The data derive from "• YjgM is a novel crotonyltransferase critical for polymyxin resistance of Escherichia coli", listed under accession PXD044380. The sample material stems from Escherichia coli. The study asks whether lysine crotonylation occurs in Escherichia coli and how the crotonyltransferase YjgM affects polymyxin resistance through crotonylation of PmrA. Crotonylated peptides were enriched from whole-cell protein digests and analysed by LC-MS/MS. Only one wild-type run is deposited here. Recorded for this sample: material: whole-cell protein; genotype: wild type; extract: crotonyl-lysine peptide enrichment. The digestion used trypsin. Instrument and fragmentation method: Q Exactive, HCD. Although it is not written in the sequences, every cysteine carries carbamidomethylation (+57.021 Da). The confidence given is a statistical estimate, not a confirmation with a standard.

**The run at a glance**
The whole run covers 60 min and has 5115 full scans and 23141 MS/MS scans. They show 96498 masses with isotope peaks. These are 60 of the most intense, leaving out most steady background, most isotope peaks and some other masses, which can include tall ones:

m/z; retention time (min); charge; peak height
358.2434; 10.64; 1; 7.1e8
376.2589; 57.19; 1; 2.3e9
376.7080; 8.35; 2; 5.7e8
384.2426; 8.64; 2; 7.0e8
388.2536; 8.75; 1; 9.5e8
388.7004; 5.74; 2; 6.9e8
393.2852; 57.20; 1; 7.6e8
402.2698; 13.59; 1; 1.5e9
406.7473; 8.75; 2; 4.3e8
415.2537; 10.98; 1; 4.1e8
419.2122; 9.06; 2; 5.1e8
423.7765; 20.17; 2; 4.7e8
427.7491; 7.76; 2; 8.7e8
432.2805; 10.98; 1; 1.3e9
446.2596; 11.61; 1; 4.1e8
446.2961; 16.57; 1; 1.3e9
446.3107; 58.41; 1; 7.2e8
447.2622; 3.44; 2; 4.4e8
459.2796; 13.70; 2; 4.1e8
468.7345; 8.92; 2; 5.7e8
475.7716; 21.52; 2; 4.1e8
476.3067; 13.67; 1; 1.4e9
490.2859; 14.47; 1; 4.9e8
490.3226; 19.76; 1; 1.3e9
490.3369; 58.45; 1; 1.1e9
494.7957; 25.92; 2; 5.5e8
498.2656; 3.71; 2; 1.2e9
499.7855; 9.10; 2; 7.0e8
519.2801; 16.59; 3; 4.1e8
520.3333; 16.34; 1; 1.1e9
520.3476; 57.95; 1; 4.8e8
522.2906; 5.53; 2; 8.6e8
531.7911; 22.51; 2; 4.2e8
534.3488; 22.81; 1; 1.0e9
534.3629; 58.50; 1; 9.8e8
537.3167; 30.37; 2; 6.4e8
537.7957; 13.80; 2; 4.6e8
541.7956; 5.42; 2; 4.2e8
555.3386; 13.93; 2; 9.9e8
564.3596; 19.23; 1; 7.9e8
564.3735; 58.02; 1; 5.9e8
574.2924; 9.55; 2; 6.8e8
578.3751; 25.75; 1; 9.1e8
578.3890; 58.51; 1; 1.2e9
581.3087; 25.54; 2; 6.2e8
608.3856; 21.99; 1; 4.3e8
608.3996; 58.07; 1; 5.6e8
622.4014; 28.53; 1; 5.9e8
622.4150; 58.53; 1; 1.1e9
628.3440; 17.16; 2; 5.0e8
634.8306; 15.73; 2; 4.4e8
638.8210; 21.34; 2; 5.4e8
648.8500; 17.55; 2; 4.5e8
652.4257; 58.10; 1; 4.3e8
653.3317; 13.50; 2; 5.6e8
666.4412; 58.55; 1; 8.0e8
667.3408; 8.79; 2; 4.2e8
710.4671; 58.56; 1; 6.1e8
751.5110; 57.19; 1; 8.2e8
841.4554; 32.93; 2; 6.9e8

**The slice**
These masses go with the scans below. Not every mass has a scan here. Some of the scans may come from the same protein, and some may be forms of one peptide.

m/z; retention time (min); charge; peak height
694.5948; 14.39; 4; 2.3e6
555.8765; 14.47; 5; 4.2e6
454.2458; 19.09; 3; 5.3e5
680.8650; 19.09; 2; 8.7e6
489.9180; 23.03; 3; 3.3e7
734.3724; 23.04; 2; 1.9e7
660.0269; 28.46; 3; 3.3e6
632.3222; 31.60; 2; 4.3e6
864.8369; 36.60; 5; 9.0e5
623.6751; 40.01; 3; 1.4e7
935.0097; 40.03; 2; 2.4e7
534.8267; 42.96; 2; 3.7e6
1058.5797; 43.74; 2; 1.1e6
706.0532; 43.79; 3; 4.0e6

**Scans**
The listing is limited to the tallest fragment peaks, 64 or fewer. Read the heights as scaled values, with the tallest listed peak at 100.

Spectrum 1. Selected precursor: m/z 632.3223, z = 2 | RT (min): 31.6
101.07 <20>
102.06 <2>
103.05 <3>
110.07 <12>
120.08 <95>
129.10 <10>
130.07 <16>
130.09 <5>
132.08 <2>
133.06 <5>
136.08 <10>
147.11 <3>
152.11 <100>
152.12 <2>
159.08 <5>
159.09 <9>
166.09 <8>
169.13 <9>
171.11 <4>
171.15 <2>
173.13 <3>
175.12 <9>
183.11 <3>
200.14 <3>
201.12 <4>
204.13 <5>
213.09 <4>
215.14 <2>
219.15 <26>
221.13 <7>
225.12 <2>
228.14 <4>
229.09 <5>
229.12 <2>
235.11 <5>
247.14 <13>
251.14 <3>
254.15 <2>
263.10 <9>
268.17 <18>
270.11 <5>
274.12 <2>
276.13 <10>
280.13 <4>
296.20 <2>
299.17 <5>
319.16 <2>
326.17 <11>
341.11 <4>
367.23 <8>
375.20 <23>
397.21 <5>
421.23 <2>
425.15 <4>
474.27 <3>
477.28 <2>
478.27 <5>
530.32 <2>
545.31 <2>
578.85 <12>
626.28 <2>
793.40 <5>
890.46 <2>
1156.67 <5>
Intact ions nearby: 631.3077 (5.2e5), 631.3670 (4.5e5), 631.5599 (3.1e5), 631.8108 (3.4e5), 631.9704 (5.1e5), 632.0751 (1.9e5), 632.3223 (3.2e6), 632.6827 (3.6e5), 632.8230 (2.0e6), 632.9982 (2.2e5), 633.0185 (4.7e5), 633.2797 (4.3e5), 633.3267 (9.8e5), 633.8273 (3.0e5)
Interpreted peaks: 120.08: immonium F | 219.15: a2 | 375.20: b3 | 101.07: immonium Q | 247.14: b2 | 263.10: y2-NH3 | 166.09: y1 | 367.23: int(VAK[+68.0262]) | 397.21: int(AK[+68.0262]E) | 299.17: int(QVA) | 280.13: y2 | 474.27: b4 | 545.31: b5 | 102.06: immonium E
Likeliest peptide: VFQVAK[+68.0262]ENNF (confidence 0.75)
Protein: Fructose-bisphosphate aldolase class 2 (fbaA, P0AB72), if the peptide is right

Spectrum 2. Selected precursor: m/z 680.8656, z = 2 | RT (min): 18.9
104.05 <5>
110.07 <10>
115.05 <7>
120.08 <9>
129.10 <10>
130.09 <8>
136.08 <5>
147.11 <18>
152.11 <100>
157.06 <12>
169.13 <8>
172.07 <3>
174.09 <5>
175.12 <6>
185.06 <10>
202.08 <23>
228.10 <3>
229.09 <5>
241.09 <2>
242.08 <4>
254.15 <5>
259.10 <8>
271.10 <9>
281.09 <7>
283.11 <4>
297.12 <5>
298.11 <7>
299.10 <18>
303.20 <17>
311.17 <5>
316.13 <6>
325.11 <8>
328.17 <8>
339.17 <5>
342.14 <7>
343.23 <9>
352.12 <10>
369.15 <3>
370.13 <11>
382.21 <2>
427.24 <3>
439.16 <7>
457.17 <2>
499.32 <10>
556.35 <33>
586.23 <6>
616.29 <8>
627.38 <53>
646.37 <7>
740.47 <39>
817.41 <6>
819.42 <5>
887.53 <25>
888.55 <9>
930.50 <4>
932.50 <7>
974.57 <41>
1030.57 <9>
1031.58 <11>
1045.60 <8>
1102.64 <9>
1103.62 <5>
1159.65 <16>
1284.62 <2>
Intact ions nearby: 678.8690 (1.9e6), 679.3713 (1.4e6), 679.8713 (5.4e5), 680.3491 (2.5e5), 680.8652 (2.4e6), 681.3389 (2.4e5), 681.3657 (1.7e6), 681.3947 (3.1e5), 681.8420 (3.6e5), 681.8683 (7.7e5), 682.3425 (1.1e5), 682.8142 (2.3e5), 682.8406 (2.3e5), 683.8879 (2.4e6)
Interpreted peaks: 627.38: y6 | 974.57: y9 | 740.47: y7 | 556.35: y5 | 887.53: y8 | 202.08: b2 | 299.10: b4-NH3 | 147.11: y1 | 303.20: y3 | 1159.65: y12 | 370.13: b5-NH3 | 129.10: y1-H2O | 499.32: y4 | 185.06: b2-NH3 | 120.08: immonium F | 130.09: y1-NH3 | 259.10: b3 | 1045.60: y10 | 115.05: int(GG) | 298.11: b4-H2O | 316.13: b4 | 229.09: int(NGG) | 254.15: int(GK[+68.0262]) | 174.09: a2 | 311.17: int(GK[+68.0262]G) | 242.08: b3-NH3 | 172.07: int(NG) | 369.15: b5-H2O | 457.17: b6-NH3 | 241.09: b3-H2O | 382.21: int(AGK[+68.0262]G)
Likeliest peptide: SNGGASFIAGK[+68.0262]GVK (confidence 0.90)
Protein: Fructose-bisphosphate aldolase class 2 (fbaA, P0AB72)

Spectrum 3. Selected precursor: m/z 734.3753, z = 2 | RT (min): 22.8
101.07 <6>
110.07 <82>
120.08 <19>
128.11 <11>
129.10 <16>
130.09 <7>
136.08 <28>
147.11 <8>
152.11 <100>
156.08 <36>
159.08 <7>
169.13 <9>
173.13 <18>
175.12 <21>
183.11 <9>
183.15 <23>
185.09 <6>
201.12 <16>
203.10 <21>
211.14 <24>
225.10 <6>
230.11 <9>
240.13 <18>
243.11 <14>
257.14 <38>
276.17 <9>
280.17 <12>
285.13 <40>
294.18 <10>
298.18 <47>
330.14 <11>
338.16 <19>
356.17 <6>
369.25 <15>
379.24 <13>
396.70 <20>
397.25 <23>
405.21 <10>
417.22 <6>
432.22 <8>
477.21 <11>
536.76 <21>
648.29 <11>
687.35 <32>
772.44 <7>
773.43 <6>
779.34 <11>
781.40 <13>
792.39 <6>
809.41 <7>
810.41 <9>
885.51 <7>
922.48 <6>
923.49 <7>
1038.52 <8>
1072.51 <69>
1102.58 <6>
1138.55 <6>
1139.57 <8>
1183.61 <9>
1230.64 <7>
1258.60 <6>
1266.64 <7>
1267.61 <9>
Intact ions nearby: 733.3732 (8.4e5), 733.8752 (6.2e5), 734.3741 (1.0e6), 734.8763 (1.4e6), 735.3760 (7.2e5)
Interpreted peaks: 110.07: immonium H | 285.13: b2 | 257.14: a2 | 156.08: y1 | 687.35: y6 | 120.08: immonium F | 338.16: b3-H2O | 243.11: y2 | 781.40: b7 | 330.14: y3 | 477.21: y4 | 230.11: int(ATG) | 1183.61: y11 | 923.49: y8-H2O M+1 | 922.48: y8-H2O | 225.10: y2-H2O | 356.17: b3
Likeliest peptide: HFAATGK[+68.0262]PLFSSH (confidence 0.90)
Protein: Fructose-bisphosphate aldolase class 2 (fbaA, P0AB72)

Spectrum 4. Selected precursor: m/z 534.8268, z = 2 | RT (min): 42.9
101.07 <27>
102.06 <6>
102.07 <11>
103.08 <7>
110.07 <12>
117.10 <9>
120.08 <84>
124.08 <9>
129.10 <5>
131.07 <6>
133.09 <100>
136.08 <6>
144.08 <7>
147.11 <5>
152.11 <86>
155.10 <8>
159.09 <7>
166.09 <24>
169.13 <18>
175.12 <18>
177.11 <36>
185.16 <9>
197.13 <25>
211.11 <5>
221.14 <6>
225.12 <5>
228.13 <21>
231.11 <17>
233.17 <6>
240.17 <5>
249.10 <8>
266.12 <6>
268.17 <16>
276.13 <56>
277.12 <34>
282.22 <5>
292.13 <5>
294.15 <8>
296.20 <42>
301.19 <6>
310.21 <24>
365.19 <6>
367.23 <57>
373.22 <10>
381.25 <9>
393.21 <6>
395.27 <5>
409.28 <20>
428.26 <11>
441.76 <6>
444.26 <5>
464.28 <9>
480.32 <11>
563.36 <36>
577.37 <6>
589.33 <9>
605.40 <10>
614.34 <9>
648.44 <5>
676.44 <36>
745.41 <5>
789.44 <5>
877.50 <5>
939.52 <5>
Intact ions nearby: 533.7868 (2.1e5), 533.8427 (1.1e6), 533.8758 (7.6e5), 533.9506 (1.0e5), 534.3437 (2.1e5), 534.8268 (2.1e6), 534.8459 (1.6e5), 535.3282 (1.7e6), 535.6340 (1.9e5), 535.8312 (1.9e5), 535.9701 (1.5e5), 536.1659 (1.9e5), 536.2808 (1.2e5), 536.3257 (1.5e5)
Interpreted peaks: 120.08: immonium F | 367.23: b3 | 276.13: y2-H2O | 296.20: b2 | 676.44: b6 | 563.36: b5 | 277.12: y2-NH3 | 101.07: immonium Q | 166.09: y1 | 310.21: int(PVI) | 409.28: int(PVIV) | 268.17: int(APV) | 464.28: b4 | 294.15: y2 | 393.21: y3 | 648.44: a6
Likeliest peptide: VK[+68.0262]APVIVQF (confidence 0.90)
Protein: Fructose-bisphosphate aldolase class 2 (fbaA, P0AB72)

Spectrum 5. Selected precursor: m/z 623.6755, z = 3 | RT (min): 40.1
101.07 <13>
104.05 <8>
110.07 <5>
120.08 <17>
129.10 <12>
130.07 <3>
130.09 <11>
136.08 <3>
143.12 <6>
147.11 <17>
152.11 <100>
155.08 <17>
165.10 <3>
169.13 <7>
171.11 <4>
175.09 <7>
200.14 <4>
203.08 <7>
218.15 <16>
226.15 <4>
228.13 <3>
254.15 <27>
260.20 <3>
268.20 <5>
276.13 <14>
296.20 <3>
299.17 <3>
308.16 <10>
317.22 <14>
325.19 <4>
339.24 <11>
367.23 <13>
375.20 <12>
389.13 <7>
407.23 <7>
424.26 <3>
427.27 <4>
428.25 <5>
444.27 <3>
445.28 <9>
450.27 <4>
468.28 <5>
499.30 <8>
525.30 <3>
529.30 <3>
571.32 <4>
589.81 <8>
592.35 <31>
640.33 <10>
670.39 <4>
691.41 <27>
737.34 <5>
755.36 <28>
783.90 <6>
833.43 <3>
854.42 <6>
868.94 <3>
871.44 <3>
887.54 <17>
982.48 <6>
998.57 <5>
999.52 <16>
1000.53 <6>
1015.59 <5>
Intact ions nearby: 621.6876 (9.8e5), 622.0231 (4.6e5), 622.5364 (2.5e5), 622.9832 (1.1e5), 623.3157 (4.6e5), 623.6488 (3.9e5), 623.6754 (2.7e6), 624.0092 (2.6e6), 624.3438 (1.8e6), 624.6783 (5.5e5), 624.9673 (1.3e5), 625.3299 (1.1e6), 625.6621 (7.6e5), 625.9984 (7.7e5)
Interpreted peaks: 592.35: y5 | 755.36: b8 | 254.15: b3 | 691.41: y6 | 887.54: y7 | 147.11: y1 | 120.08: immonium F | 155.08: b2 | 218.15: y2 | 276.13: int(FQ) | 317.22: y3 | 367.23: b4 | 101.07: immonium Q | 375.20: int(VFQ) | 129.10: y1-H2O | 339.24: a4 | 130.09: y1-NH3 | 640.33: b7 | 445.28: y4 | 589.81: b11++ | 389.13: int(TGDD) | 982.48: b10 | 143.12: int(VA-CO) | 854.42: b9 | 1015.59: y8 | 268.20: int(K[+68.0262]V-CO) | 998.57: y8-NH3 | 737.34: b8-H2O | 468.28: b5 | 428.25: y4-NH3 | 171.11: int(VA) | 427.27: y4-H2O | 450.27: b5-H2O | 200.14: y2-H2O | 325.19: int(QK[+68.0262]) | 226.15: a3 | 571.32: int(QK[+68.0262]VF) | 296.20: int(K[+68.0262]V) | 424.26: int(VQK[+68.0262]) | 299.17: int(QVA) | 228.13: int(VQ) | 444.27: y7++ | 525.30: b6
Likeliest peptide: PGVITGDDVQK[+68.0262]VFQVAK (confidence 0.90)
Protein: Fructose-bisphosphate aldolase class 2 (fbaA, P0AB72)

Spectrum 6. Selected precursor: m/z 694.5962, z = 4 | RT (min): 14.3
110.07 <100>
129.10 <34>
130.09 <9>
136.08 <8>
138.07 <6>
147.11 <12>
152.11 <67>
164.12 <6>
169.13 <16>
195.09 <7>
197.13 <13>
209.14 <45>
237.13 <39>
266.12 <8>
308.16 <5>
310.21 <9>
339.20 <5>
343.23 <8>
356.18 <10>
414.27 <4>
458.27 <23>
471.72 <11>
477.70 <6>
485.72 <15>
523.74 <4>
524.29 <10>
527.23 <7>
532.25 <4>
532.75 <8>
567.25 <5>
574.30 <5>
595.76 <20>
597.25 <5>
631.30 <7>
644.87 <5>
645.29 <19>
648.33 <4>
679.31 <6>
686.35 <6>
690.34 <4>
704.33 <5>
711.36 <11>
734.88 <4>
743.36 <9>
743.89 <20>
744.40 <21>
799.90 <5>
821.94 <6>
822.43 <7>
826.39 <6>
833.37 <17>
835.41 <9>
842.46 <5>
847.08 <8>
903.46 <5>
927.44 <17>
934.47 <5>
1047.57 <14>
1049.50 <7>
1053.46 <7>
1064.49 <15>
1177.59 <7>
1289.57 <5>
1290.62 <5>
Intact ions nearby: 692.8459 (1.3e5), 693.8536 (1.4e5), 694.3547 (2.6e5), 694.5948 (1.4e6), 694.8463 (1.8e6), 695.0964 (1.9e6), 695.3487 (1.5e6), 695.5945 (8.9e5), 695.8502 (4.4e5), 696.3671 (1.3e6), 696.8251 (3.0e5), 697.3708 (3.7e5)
Interpreted peaks: 110.07: immonium H | 209.14: a2 | 237.13: b2 | 129.10: y1-H2O | 744.40: y12++ M+1 | 595.76: b10++ | 743.89: y12++ | 645.29: b11++ | 833.37: b7 | 927.44: y7 | 169.13: int(VP-CO) | 485.72: b8++ | 1064.49: y8 | 197.13: int(VP) | 147.11: y1 | 711.36: y5 | 356.18: y5++ | 743.36: b13++ | 310.21: int(PVI) | 130.09: y1-NH3 | 136.08: immonium Y | 532.75: y8++ | 343.23: y2 | 266.12: int(HQ) | 847.08: y21+++ | 1177.59: y9 | 821.94: y14++ | 826.39: y6 | 903.46: y15++ | 567.25: b9++ | 574.30: y4 | 704.33: b6 | 799.90: b14++ | 1289.57: b11 | 734.88: y12-H2O++ | 648.33: y16+++ | 414.27: y3 | 523.74: y8-H2O++ | 690.34: parent-NH3++++
Likeliest peptide: HVHQMAEHYGVPVILHTDHCAK[+68.0262]K (confidence 0.90)
Protein: Fructose-bisphosphate aldolase class 2 (fbaA, P0AB72)

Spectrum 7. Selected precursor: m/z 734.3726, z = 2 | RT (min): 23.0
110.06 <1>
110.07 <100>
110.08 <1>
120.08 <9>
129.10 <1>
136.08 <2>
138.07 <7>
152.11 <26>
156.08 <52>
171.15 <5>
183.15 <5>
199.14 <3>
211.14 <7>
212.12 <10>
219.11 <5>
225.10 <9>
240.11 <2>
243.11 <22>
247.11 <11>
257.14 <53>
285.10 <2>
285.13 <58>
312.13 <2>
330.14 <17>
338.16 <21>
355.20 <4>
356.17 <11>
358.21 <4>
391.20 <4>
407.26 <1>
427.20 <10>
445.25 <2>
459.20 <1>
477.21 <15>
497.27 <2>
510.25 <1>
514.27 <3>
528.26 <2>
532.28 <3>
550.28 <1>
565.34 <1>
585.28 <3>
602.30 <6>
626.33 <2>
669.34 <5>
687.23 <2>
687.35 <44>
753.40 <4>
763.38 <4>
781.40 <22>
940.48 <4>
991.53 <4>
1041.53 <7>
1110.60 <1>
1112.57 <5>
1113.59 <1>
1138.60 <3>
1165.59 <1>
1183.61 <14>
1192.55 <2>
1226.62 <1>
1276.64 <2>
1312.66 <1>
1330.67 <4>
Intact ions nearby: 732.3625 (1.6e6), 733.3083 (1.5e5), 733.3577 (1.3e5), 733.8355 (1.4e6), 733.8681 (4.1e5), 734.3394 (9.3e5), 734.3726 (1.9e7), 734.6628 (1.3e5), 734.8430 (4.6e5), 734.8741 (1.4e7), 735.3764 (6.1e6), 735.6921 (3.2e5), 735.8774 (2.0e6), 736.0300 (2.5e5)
Same precursor as scan 3 and at about the same time. Shared peaks include scan 3's b3, b7, y1, y2, y3, y4, y6 and y11.
Interpreted peaks: 110.07: immonium H | 285.13: b2 | 257.14: a2 | 156.08: y1 | 687.35: y6 | 781.40: b7 | 243.11: y2 | 338.16: b3-H2O | 330.14: y3 | 477.21: y4 | 1183.61: y11 | 356.17: b3 | 427.20: b4 | 120.08: immonium F | 225.10: y2-H2O | 1041.53: y9 | 138.07: y1-H2O | 211.14: int(PL) | 183.15: int(PL-CO) | 669.34: y6-H2O | 219.11: int(FA) | 1112.57: y10 | 753.40: a7 | 391.20: b7++ | 1330.67: y12 | 763.38: b7-H2O | 940.48: y8 | 358.21: int(PLF) | 991.53: b9 | 355.20: int(TGK[+68.0262]) | 532.28: int(PLFSS) | 585.28: b6 | 1138.60: b10 | 445.25: int(PLFS) | 528.26: b5 | 312.13: y3-H2O | 1165.59: y11-H2O | 1312.66: b12 | 510.25: b5-H2O | 407.26: int(K[+68.0262]PL) | 459.20: y4-H2O
Likeliest peptide: HFAATGK[+68.0262]PLFSSH (confidence 0.90)
Protein: Fructose-bisphosphate aldolase class 2 (fbaA, P0AB72)

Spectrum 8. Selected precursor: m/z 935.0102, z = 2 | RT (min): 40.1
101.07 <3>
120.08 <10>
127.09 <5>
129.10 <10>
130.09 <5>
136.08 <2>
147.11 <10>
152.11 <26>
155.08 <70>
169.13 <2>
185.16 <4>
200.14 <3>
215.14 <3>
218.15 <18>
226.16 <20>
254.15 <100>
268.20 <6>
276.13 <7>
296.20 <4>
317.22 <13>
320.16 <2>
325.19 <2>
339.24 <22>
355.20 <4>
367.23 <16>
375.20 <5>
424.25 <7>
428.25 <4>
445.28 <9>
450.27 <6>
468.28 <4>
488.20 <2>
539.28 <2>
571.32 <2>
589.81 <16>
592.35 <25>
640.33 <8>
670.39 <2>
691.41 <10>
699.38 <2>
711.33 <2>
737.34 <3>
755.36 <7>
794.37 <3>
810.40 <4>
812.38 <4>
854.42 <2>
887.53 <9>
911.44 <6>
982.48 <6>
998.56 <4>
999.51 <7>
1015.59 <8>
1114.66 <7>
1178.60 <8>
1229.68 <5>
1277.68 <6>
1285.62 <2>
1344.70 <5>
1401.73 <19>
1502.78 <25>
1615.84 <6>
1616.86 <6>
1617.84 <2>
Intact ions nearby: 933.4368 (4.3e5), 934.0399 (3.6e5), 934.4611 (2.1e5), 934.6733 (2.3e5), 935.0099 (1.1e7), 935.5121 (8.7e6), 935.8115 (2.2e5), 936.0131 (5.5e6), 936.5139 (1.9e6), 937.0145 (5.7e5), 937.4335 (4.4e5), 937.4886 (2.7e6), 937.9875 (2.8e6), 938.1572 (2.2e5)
Same neutral mass as scan 5, in a different charge state and at about the same time. Recurring here: scan 5's y1, y2, y3, y4, y5, y6, y7 and y8.
Interpreted peaks: 254.15: b3 | 155.08: b2 | 1502.78: y13 | 592.35: y5 | 339.24: a4 | 226.16: a3 | 1401.73: y12 | 218.15: y2 | 589.81: b11++ | 367.23: b4 | 317.22: y3 | 147.11: y1 | 691.41: y6 | 120.08: immonium F | 129.10: y1-H2O | 887.53: y7 | 445.28: y4 | 640.33: b7 | 1015.59: y8 | 1178.60: b11 | 276.13: int(FQ) | 755.36: b8 | 424.25: int(VQK[+68.0262]) | 1114.66: y9 | 268.20: int(K[+68.0262]V-CO) | 450.27: b5-H2O | 1277.68: b12 | 982.48: b10 | 375.20: int(VFQ) | 130.09: y1-NH3 | 1344.70: y11 | 127.09: a2 | 468.28: b5 | 428.25: y4-NH3 | 296.20: int(K[+68.0262]V) | 998.56: y8-NH3 | 200.14: y2-H2O | 737.34: b8-H2O | 101.07: immonium Q | 215.14: int(IT) | 325.19: int(QK[+68.0262]) | 539.28: int(DVQK[+68.0262]) | 854.42: b9 | 571.32: int(QK[+68.0262]VF)
Likeliest peptide: PGVITGDDVQK[+68.0262]VFQVAK (confidence 0.90)
Protein: Fructose-bisphosphate aldolase class 2 (fbaA, P0AB72)

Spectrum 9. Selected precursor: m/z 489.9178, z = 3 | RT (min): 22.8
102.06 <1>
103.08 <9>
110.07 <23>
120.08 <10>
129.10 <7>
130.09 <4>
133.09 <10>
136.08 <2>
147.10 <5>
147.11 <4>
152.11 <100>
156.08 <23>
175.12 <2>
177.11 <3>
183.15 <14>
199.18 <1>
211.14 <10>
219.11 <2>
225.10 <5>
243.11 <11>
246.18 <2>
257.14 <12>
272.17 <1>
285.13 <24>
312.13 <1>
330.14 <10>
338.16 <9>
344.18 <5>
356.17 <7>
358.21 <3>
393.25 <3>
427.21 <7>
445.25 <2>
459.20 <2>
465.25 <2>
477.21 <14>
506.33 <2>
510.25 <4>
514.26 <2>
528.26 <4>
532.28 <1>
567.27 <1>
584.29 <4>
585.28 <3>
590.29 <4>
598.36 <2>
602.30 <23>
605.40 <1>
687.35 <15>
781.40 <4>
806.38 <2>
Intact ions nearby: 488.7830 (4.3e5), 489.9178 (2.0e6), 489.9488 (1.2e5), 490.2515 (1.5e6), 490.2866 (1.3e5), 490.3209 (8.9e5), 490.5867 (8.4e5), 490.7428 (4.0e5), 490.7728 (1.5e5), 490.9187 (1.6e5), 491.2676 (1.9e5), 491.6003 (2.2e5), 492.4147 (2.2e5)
The same neutral mass as scan 7, in a different charge state and at about the same time. The peaks in common include that scan's b5, b6, b7, y1, y2, y3, y4 and y6.
Interpreted peaks: 285.13: b2 | 110.07: immonium H | 156.08: y1 | 687.35: y6 | 183.15: int(PL-CO) | 477.21: y4 | 257.14: a2 | 243.11: y2 | 120.08: immonium F | 330.14: y3 | 211.14: int(PL) | 338.16: b3-H2O | 427.21: b4 | 356.17: b3 | 225.10: y2-H2O | 344.18: y6++ | 590.29: y5 | 781.40: b7 | 510.25: b5-H2O | 528.26: b5 | 585.28: b6 | 358.21: int(PLF) | 459.20: y4-H2O | 445.25: int(PLFS) | 219.11: int(FA) | 532.28: int(PLFSS) | 567.27: b6-H2O | 312.13: y3-H2O
Likeliest peptide: HFAATGK[+68.0262]PLFSSH (confidence 0.90)
Protein: Fructose-bisphosphate aldolase class 2 (fbaA, P0AB72)

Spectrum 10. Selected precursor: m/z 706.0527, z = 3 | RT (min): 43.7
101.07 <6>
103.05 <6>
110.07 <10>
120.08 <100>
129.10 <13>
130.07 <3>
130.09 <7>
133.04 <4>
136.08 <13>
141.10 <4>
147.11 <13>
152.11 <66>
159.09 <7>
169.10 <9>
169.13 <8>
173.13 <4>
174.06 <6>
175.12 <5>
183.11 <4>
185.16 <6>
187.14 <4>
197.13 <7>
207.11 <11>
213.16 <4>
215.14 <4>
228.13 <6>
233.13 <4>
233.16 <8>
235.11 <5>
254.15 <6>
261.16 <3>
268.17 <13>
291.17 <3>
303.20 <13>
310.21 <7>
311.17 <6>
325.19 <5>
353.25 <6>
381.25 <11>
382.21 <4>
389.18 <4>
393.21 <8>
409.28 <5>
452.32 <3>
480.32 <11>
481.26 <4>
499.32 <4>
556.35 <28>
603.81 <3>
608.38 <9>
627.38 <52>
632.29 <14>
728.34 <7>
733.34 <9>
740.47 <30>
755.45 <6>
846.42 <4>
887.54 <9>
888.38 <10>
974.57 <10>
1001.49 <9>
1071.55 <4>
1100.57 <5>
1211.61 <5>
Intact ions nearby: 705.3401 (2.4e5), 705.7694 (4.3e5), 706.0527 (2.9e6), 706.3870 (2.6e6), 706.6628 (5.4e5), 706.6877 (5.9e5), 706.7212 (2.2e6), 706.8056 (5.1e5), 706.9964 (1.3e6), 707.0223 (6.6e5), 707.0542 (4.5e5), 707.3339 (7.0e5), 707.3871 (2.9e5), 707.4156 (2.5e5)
Compared with scan 2, this peptide measures about 755.42 Da heavier. Recurring here: scan 2's y1, y3, y4, y5, y6, y7, y8 and y9. Shifted by that mass: that scan's b4 to 1071.55 (b11 here).
Interpreted peaks: 120.08: immonium F | 152.11: y3++ | 627.38: y6 | 740.47: y7 | 556.35: y5 | 303.20: y3 | 268.17: b3 | 129.10: y1-H2O | 147.11: y1 | 207.11: int(FS-CO) | 381.25: b4 | 480.32: b5 | 974.57: y9 | 887.54: y8 | 169.10: b2 | 608.38: b6 | 233.16: int(FI-CO) | 169.13: int(PV-CO) | 197.13: int(PV) | 130.09: y1-NH3 | 310.21: int(PVI) | 254.15: int(GK[+68.0262]) | 311.17: int(GK[+68.0262]G) | 101.07: immonium Q | 755.45: b7 | 353.25: a4 | 185.16: int(VI-CO) | 228.13: int(VQ) | 235.11: int(FS) | 325.19: int(AGK[+68.0262]) | 1211.61: b13-H2O | 409.28: int(PVIV) | 499.32: y4 | 382.21: int(AGK[+68.0262]G) | 213.16: int(VI) | 141.10: a2 | 1071.55: b11 | 452.32: a5 | 261.16: int(FI)
Likeliest peptide: APVIVQFSN[+0.9840]GGASFIAGK[+68.0262]GVK (confidence 0.90)
Protein: Fructose-bisphosphate aldolase class 2 (fbaA, P0AB72)

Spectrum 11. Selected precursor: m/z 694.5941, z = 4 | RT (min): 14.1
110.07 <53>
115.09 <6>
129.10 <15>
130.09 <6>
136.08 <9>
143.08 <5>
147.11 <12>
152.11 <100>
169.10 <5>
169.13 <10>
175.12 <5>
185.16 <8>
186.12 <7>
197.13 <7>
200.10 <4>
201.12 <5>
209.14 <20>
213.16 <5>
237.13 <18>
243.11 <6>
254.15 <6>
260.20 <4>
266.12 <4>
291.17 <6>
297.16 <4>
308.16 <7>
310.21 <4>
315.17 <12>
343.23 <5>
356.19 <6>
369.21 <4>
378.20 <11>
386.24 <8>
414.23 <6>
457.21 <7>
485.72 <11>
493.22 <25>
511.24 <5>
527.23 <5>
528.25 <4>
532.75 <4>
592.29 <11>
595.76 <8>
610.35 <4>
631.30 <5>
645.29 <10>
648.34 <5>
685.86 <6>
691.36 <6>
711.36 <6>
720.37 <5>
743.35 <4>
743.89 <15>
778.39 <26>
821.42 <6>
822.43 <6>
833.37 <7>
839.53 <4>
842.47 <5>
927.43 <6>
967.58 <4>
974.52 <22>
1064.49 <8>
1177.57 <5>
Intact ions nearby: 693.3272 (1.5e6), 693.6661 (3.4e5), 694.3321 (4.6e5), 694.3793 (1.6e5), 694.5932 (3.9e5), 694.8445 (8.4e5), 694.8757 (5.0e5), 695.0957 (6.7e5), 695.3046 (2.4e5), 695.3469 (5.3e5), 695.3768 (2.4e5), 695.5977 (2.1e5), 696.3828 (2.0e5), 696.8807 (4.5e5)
Same precursor as scan 6 and at about the same time. Recurring here: that scan's y5, y5++, y7, y8, y8++, y9, y12++ and y16+++.
Interpreted peaks: 110.07: immonium H | 209.14: a2 | 237.13: b2 | 129.10: y1-H2O | 743.89: y12++ | 147.11: y1 | 485.72: b8++ | 645.29: b11++ | 136.08: immonium Y | 1064.49: y8 | 595.76: b10++ | 833.37: b7 | 711.36: y5 | 254.15: int(GVP) | 130.09: y1-NH3 | 927.43: y7 | 356.19: y5++ | 1177.57: y9 | 648.34: y16+++ | 343.23: y2 | 310.21: int(PVI) | 532.75: y8++ | 743.35: b13++
Likeliest peptide: HVHQMAEHYGVPVILHTDHCAK[+68.0262]K (confidence 0.90)
Protein: Fructose-bisphosphate aldolase class 2 (fbaA, P0AB72)

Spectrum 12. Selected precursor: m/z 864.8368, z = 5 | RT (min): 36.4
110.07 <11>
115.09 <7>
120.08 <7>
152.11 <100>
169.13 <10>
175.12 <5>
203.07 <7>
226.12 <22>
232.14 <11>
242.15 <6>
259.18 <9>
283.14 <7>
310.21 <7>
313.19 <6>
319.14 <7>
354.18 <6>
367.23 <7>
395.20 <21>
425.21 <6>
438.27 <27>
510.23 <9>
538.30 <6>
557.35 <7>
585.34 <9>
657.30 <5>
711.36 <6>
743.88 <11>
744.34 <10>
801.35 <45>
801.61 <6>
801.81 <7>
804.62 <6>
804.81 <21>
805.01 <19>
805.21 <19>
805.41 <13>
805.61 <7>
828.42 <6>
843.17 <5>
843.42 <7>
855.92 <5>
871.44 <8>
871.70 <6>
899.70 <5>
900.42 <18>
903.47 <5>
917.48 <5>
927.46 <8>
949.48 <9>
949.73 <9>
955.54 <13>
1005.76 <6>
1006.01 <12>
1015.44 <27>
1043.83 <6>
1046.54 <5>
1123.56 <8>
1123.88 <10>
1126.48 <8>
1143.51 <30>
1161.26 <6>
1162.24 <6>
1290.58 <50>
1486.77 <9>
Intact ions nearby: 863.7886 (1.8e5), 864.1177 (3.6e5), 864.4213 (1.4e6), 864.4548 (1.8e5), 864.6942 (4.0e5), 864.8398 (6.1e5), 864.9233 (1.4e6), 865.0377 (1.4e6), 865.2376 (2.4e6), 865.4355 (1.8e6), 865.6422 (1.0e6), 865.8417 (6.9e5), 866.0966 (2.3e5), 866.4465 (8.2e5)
Interpreted peaks: none made
Likeliest peptide: no confident match

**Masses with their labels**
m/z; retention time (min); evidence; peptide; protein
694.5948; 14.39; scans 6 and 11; HVHQMAEHYGVPVILHTDHCAK[+68.0262]K; fbaA
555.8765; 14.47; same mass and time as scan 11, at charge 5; HVHQMAEHYGVPVILHTDHCAK[+68.0262]K; fbaA
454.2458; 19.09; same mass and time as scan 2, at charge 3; SNGGASFIAGK[+68.0262]GVK; fbaA
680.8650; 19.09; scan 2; SNGGASFIAGK[+68.0262]GVK; fbaA
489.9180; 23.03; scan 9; HFAATGK[+68.0262]PLFSSH; fbaA
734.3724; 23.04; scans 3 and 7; HFAATGK[+68.0262]PLFSSH; fbaA
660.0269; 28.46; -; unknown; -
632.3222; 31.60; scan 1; VFQVAK[+68.0262]ENNF (uncertain); fbaA, if the peptide is right
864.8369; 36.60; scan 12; unknown; -
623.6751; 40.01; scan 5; PGVITGDDVQK[+68.0262]VFQVAK; fbaA
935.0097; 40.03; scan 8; PGVITGDDVQK[+68.0262]VFQVAK; fbaA
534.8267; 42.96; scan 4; VK[+68.0262]APVIVQF; fbaA
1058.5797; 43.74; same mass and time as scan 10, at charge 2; APVIVQFSN[+0.9840]GGASFIAGK[+68.0262]GVK; fbaA
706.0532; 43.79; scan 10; APVIVQFSN[+0.9840]GGASFIAGK[+68.0262]GVK; fbaA

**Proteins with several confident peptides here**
- Scans 2, 3, 4, 5, 6, 7, 8, 9, 10 and 11: 6 peptides of Fructose-bisphosphate aldolase class 2 (fbaA, P0AB72). These scans cover residues 10-26, 53-75, 93-115 and 130-142 of its 359 residues. Scan 1 may belong here too.